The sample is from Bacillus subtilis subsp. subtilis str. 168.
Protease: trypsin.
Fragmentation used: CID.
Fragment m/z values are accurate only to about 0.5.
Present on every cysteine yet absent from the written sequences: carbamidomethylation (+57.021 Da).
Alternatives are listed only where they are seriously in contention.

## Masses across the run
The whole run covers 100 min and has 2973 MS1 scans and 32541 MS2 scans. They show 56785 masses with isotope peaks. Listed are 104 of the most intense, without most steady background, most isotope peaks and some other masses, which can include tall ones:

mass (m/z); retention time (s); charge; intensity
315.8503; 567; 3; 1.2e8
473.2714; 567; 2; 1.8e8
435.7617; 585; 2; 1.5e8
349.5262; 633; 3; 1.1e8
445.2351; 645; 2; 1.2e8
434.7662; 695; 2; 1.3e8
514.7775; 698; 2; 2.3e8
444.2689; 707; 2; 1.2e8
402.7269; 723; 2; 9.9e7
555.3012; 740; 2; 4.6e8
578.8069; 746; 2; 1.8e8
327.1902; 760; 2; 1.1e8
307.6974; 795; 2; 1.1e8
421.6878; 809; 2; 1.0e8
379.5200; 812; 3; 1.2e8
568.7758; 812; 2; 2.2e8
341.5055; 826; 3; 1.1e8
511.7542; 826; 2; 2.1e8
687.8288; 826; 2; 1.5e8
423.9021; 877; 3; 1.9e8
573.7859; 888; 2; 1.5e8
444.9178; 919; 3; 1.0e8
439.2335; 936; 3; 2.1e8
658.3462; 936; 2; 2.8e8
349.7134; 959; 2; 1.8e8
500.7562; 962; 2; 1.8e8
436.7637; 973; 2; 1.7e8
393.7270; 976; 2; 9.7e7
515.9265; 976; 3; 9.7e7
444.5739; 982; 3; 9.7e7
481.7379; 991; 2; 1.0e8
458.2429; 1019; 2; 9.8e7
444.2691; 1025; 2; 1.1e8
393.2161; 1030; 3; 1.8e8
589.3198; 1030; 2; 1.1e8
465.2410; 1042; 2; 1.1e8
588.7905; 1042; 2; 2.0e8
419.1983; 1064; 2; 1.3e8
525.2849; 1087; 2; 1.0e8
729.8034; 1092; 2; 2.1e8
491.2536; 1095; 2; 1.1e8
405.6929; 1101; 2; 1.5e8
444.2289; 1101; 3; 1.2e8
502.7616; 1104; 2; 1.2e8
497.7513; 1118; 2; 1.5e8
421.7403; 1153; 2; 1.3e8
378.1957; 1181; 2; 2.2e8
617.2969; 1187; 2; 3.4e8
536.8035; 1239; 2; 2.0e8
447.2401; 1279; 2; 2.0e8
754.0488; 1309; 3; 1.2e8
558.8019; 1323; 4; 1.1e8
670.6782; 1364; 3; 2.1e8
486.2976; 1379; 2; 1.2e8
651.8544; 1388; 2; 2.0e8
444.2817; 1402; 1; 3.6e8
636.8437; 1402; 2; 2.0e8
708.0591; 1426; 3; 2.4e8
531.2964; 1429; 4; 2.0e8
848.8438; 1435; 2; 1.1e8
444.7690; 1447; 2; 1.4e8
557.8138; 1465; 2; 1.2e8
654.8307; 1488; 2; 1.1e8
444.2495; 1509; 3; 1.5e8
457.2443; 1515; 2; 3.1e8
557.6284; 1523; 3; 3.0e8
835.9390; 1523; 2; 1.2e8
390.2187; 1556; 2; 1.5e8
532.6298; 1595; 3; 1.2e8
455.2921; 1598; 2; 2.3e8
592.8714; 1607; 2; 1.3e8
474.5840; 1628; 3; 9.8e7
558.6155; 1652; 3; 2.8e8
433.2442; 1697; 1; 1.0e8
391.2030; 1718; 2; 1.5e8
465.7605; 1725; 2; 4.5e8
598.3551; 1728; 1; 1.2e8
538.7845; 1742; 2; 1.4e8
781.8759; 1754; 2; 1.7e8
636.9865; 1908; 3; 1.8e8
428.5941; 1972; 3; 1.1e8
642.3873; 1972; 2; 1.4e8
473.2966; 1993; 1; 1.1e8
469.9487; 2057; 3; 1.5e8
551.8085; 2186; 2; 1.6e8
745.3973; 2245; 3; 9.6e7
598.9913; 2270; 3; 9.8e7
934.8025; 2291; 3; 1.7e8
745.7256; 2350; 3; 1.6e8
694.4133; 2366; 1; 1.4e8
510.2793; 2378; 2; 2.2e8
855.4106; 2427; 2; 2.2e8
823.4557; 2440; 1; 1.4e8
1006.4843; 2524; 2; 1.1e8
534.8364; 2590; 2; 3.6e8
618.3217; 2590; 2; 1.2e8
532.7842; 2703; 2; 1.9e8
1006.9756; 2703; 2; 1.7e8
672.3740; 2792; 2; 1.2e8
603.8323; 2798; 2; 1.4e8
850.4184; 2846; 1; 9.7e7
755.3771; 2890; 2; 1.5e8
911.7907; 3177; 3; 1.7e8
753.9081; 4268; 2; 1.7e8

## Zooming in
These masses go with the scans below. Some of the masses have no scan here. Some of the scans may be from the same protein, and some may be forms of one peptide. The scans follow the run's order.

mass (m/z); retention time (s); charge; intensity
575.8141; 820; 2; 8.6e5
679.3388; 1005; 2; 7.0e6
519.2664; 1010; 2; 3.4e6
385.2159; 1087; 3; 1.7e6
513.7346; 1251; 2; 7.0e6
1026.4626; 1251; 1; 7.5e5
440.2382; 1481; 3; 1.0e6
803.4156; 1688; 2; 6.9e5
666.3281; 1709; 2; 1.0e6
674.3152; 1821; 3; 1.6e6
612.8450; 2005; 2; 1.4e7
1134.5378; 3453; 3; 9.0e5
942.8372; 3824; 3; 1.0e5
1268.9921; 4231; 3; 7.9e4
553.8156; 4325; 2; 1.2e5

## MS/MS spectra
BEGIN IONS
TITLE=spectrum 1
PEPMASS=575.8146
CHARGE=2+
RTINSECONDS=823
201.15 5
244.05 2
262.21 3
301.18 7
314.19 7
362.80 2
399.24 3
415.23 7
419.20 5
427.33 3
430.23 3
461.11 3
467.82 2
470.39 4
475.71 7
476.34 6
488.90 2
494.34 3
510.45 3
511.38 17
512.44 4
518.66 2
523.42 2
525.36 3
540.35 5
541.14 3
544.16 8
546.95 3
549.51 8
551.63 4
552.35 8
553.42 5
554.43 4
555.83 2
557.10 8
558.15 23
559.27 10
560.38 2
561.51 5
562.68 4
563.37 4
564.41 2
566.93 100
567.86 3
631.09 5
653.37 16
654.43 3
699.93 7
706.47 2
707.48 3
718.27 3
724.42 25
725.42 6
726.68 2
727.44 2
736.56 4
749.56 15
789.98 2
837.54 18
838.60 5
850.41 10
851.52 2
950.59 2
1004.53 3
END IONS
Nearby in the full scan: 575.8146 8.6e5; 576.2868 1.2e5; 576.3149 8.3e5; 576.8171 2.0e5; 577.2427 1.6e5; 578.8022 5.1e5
First choice: EAIIATHNPGK, 99%
Fragment matches: b2+ (201.15), y3+ (301.18), b3+ (314.19), a4+ (399.24), y4+ (415.23), b4+ (427.33), y10++ (511.38), y5+ (552.35), parent-H2O++ (566.93), y6+ (653.37), y6+ M+1 (654.43), y7-H2O+ (706.47), y7+ (724.42), y7+ M+1 (725.42), b7+ (736.56), y8+ (837.54), y8+ M+1 (838.60), b8+ (850.41), b8+ M+1 (851.52), y9+ (950.59), b10+ (1004.53)

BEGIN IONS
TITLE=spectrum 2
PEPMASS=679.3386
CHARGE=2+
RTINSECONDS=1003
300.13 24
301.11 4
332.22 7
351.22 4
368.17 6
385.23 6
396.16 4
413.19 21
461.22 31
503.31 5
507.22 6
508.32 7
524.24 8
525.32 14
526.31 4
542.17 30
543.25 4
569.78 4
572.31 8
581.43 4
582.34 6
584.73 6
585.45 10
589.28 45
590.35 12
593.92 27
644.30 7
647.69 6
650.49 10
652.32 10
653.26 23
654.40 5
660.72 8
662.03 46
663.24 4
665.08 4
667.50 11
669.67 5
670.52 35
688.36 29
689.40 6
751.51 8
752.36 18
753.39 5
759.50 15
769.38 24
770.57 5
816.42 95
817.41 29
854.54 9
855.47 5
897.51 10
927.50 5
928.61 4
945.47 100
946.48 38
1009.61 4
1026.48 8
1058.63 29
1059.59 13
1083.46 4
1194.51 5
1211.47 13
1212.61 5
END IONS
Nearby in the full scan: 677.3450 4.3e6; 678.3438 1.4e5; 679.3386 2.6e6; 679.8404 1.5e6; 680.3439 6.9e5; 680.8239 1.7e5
First choice: GNQIEGAVQEGQK, 99%
Fragment matches: b3+ (300.13), y3+ (332.22), a4+ (385.23), b4-NH3+ (396.16), b4+ (413.19), y4+ (461.22), b5-H2O+ (524.24), b5-NH3+ (525.32), b5-NH3+ M+1 (526.31), b5+ (542.17), b5+ M+1 (543.25), y5-NH3+ (572.31), b6-NH3+ (582.34), y5+ (589.28), y5+ M+1 (590.35), y11++ (593.92), b7-H2O+ (652.32), b7-NH3+ (653.26), b7-NH3+ M+1 (654.40), parent-H2O++ (670.52), y6+ (688.36), y6+ M+1 (689.40), b8-NH3+ (752.36), b8-NH3+ M+1 (753.39), y7+ (759.50), b8+ (769.38), b8+ M+1 (770.57), y8+ (816.42), y8+ M+1 (817.41), b9+ (897.51), y9-H2O+ (927.50), y9+ (945.47), y9+ M+1 (946.48), b10+ (1026.48), y10+ (1058.63), y10+ M+1 (1059.59), b11+ (1083.46), b12-NH3+ (1194.51), b12+ (1211.47), b12+ M+1 (1212.61)

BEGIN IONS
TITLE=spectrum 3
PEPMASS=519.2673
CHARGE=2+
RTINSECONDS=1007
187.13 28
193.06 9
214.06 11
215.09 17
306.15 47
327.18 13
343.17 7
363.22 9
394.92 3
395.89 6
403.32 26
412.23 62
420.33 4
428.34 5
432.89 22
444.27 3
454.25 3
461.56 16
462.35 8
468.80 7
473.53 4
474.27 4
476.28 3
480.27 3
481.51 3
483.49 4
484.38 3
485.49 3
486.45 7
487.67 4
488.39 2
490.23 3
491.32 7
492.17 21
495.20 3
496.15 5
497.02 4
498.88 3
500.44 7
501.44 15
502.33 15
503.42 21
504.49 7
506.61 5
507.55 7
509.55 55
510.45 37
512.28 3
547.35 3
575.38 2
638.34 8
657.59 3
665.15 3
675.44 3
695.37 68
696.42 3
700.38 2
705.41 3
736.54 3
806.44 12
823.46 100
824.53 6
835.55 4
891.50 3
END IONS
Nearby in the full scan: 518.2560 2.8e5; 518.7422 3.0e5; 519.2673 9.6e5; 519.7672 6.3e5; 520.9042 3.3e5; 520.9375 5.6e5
First choice: TLQGFQSEK, 99%
Fragment matches: a2+ (187.13), b2+ (215.09), b3+ (343.17), y3+ (363.22), y7-H2O++ (403.32), y7++ (412.23), y8++ (468.80), y4-NH3+ (474.27), y4+ (491.32), b5+ (547.35), y5+ (638.34), b6+ (675.44), y6+ (695.37), y6+ M+1 (696.42), y7-NH3+ (806.44), y7+ (823.46), y7+ M+1 (824.53), b8+ (891.50)

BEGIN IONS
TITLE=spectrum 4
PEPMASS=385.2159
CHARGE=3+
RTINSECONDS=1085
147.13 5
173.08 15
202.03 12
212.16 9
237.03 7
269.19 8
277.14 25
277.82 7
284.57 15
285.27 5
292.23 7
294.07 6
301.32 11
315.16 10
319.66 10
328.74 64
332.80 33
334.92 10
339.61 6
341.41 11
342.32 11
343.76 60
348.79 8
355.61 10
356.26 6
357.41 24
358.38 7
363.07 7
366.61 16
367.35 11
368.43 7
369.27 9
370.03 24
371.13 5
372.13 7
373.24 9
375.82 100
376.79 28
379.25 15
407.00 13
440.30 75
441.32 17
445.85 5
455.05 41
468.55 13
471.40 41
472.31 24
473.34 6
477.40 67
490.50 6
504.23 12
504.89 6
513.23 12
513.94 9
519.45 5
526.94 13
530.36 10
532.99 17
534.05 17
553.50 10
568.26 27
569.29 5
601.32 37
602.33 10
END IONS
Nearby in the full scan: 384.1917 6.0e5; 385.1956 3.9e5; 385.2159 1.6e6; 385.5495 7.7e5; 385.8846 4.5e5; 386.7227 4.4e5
First choice: SLRDELGHVK, 99%
Fragment matches: y1+ (147.13), a2+ (173.08), y5++ (277.14), b5++ (301.32), b3+ (357.41), b3+ M+1 (358.38), y4+ (440.30), y4+ M+1 (441.32), b8++ (455.05), y8++ (477.40), b9++ (504.23), y5+ (553.50), b5+ (601.32), b5+ M+1 (602.33)

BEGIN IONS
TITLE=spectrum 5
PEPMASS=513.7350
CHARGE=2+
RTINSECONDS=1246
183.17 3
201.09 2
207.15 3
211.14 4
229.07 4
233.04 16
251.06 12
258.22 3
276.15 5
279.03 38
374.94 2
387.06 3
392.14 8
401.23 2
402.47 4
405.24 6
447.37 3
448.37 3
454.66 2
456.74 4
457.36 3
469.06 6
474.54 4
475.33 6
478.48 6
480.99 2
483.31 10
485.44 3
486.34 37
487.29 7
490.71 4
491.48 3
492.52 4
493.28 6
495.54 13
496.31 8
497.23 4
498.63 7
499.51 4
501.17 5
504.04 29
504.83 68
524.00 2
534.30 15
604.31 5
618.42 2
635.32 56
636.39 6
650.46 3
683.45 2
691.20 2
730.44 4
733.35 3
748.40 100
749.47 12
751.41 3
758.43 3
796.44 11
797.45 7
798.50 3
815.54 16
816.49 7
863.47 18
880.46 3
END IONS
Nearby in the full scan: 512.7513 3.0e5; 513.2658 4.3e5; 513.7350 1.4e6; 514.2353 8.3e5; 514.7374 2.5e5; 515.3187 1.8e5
First choice: YDLTEEEK, 99%
Fragment matches: a2+ (251.06), y2-H2O+ (258.22), y2+ (276.15), b2+ (279.03), b3+ (392.14), y3+ (405.24), b4-H2O+ (475.33), b4+ (493.28), parent-H2O++ (504.83), y4+ (534.30), b5-H2O+ (604.31), y5+ (635.32), y5+ M+1 (636.39), y6-H2O+ (730.44), b6-H2O+ (733.35), y6+ (748.40), y6+ M+1 (749.47), b6+ (751.41), y7+ (863.47), b7+ (880.46)

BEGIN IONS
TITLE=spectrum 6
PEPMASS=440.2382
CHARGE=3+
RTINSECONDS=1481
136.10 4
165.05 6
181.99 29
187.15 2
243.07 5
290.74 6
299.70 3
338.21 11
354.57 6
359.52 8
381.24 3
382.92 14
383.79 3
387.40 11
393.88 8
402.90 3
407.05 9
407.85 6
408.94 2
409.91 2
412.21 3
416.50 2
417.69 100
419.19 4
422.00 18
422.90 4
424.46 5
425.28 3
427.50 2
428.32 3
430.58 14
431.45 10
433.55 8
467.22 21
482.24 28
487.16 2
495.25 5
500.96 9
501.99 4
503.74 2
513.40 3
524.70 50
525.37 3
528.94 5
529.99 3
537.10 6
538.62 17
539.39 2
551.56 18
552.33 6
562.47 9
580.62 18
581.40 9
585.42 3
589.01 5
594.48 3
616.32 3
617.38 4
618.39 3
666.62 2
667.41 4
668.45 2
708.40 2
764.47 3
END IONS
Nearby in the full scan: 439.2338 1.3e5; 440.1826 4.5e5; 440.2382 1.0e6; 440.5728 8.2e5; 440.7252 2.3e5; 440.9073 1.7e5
First choice: EILEPRGYDVK, 98%
Fragment matches: Imm-Y (136.10), b2+ (243.07), b3-H2O+ (338.21), y7++ (417.69), b4-H2O+ (467.22), y8++ (482.24), y4+ (524.70), y9++ (538.62)

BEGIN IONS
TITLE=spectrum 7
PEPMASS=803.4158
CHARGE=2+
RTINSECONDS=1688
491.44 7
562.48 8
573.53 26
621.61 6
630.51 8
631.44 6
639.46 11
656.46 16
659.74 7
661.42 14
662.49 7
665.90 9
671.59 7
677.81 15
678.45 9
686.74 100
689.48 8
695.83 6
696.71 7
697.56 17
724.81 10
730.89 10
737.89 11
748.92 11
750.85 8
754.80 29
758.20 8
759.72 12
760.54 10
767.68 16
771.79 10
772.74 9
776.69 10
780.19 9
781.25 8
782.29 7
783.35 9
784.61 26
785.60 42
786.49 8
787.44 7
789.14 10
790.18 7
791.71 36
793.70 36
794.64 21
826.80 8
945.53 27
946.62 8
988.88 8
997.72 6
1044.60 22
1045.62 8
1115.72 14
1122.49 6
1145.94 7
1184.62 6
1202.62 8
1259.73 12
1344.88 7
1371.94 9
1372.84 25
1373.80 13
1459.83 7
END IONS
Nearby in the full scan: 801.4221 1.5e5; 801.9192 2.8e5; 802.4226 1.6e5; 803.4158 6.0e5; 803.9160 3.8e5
First choice: SFPEVRNDVASGISK, 99%
Fragment matches: y5+ (491.44), y6+ (562.48), y11++ (573.53), y7+ (661.42), y7+ M+1 (662.49), y13++ (686.74), b8+ (945.53), b8+ M+1 (946.62), b9+ (1044.60), b9+ M+1 (1045.62), b10+ (1115.72), b11-H2O+ (1184.62), b11+ (1202.62), b12+ (1259.73), a13+ (1344.88), y13+ (1371.94), b13+ (1372.84), b13+ M+1 (1373.80), b14+ (1459.83)

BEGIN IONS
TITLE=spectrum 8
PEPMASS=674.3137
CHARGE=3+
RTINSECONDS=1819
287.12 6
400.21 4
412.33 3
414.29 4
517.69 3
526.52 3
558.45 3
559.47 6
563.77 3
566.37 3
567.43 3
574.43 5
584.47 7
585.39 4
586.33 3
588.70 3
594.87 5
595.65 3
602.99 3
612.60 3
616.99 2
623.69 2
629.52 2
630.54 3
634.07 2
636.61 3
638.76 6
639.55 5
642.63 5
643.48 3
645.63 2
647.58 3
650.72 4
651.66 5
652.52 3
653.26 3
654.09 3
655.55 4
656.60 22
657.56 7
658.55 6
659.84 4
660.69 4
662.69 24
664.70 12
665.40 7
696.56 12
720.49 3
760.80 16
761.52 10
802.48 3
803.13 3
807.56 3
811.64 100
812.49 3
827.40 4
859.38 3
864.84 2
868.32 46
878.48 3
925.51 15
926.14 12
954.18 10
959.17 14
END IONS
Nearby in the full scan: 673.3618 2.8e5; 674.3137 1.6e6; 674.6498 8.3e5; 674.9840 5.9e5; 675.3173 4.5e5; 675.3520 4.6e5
First choice: unassigned

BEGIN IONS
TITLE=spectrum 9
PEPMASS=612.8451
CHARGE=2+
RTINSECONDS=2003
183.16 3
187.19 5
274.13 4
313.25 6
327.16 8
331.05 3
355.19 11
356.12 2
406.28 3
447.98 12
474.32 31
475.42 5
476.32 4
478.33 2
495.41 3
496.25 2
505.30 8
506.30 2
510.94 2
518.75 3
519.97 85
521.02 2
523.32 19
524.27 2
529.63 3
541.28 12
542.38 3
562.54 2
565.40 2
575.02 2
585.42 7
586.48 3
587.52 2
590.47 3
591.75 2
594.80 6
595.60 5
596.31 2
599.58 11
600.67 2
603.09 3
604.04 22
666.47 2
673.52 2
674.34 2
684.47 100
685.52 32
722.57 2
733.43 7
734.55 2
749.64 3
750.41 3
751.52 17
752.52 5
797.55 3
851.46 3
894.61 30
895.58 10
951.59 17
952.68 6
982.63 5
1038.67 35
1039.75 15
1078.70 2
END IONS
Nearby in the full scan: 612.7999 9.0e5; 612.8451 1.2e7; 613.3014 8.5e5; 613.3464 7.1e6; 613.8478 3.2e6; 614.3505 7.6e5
First choice: unassigned

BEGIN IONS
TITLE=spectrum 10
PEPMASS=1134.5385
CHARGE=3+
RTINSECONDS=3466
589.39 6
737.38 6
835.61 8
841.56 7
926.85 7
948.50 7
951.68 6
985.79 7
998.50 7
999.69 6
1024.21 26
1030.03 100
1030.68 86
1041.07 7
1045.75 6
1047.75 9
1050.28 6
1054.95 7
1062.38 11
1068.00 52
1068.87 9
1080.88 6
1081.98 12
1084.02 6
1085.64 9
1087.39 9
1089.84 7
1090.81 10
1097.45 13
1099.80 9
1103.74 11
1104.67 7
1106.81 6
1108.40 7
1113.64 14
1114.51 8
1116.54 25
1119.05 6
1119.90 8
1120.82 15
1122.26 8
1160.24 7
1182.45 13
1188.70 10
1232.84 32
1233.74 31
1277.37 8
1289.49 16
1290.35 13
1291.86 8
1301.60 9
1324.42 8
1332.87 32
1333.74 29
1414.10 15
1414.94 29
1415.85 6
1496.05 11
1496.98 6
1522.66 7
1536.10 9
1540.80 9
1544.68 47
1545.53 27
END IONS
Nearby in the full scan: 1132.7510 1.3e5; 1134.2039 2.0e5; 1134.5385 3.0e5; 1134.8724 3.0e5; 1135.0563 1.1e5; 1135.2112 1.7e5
First choice: AELPYYSLTDYDTLTEVALEN(deam)GNIHSDDLK isolated at M+1, 50%; else AELPYYSLTDYDTLTEVALEN(deam)GN(deam)IHSDDLK, 30%; else anything else, 20%
The extra dalton could be deamidation or an isotope peak.
Fragment matches (best match): b6+ (737.38), y18++ (985.79), y9+ (998.50), y27+++ (1030.03), y28+++ (1068.00), y10+ (1113.64), y10+ M+1 (1114.51), y21++ (1182.45), y22++ (1232.84), y23++ (1289.49), y24++ (1332.87), y25++ (1414.10), y26++ (1496.05), y27++ (1544.68)

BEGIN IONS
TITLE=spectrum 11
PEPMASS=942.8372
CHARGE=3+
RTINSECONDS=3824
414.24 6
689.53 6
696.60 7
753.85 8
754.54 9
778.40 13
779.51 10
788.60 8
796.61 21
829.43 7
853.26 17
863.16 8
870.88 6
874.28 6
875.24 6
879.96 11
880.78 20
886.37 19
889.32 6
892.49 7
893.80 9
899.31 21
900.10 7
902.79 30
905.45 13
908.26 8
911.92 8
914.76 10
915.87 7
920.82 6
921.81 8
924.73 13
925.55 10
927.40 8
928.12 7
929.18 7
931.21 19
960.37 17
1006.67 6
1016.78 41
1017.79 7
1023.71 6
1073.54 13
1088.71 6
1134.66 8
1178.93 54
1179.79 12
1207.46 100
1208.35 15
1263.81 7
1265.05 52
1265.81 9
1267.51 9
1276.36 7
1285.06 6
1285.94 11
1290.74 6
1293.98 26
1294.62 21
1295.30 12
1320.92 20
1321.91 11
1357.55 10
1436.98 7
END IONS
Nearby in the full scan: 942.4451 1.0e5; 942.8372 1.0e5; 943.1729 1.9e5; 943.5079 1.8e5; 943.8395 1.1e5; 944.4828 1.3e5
First choice: IGQDGPNLLDVIRN(deam)GEAQFVINTLTK, 95%
Fragment matches: b4+ (414.24), y6+ (689.53), b13++ (696.60), b14++ or y20+++ (753.85), b8-NH3+ (778.40), y7+ (788.60), y14++ (796.61), y15++ (853.26), y24+++ (886.37), y16++ (902.79), y25+++ (905.45), y17++ (960.37), y18++ (1016.78), b10+ (1023.71), y19++ (1073.54), y10+ (1134.66), y21++ (1178.93), y22++ (1207.46), y11+ (1263.81), y23++ (1265.05), y12+ (1320.92), y12+ M+1 (1321.91), y25++ (1357.55)

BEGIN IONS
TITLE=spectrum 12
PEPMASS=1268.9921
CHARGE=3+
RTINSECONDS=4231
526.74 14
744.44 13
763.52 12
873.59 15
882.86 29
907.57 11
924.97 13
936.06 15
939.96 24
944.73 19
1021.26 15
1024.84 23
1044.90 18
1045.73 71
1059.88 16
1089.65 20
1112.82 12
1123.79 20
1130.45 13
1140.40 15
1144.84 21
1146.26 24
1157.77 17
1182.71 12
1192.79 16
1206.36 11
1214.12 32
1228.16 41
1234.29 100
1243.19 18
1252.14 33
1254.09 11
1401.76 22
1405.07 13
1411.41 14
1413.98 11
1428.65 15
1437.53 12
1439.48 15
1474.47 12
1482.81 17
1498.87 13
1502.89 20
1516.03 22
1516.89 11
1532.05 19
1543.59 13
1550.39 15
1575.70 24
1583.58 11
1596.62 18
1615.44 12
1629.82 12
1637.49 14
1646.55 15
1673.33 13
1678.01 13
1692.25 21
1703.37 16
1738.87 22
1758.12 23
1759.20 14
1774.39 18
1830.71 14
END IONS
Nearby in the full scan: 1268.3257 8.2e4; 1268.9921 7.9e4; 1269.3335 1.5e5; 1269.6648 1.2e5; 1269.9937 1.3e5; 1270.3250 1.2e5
First choice: none found

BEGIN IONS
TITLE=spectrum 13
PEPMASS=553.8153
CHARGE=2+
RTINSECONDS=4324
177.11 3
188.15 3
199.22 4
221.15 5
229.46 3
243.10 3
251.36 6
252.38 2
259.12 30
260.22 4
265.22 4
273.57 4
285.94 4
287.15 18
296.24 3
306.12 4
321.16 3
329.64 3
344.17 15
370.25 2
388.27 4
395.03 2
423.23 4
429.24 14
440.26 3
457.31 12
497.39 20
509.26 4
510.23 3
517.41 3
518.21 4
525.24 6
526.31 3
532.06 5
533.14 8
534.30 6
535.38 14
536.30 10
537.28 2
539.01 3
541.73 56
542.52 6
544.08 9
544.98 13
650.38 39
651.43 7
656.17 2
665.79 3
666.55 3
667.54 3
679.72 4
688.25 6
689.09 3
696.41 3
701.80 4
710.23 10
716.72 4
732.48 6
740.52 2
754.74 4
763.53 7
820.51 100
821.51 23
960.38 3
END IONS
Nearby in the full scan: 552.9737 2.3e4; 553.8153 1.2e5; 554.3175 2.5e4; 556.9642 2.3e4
First choice: (+26)-LFGIVQFEK, 70%; else anything else, 30%
Fragment matches: a2+ (259.12), b2+ (287.15), b3+ (344.17), y3+ (423.23), a4+ (429.24), b4+ (457.31), parent-H2O++ (544.98), y5+ (650.38), y5+ M+1 (651.43), y6+ (763.53), y7+ (820.51), y7+ M+1 (821.51)

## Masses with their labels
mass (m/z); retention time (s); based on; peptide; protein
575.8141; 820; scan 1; EAIIATHNPGK; ysnA
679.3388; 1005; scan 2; GNQIEGAVQEGQK; pyrE
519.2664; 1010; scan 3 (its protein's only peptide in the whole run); TLQGFQSEK; ywqC (rests on one peptide)
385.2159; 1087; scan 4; SLRDELGHVK; mreC
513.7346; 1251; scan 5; YDLTEEEK; mtnD
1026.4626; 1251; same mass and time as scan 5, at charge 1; YDLTEEEK; mtnD
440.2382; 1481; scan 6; EILEPRGYDVK; ysnA
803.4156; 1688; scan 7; SFPEVRNDVASGISK; pyrE
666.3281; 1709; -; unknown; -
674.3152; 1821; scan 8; unknown; -
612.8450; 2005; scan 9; unknown; -
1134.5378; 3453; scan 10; AELPYYSLTDYDTLTEVALEN(deam)GNIHSDDLK isolated at M+1 (only a guess); pyrE, if the peptide is right
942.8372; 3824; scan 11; IGQDGPNLLDVIRN(deam)GEAQFVINTLTK; pyrAB
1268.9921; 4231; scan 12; unknown; -
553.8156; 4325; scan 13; (+26)-LFGIVQFEK (uncertain); pyrAB, if the peptide is right

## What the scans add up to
- Scans 1 and 6: 2 peptides of dITP/XTP pyrophosphatase (ysnA, P94558). These scans cover residues 6-16 and 22-32 of its 198 residues.
- Scans 2 and 7: 2 peptides of Orotate phosphoribosyltransferase (pyrE, P25972). These scans cover residues 48-62 and 109-121 of its 216 residues. Scan 10 may belong here too.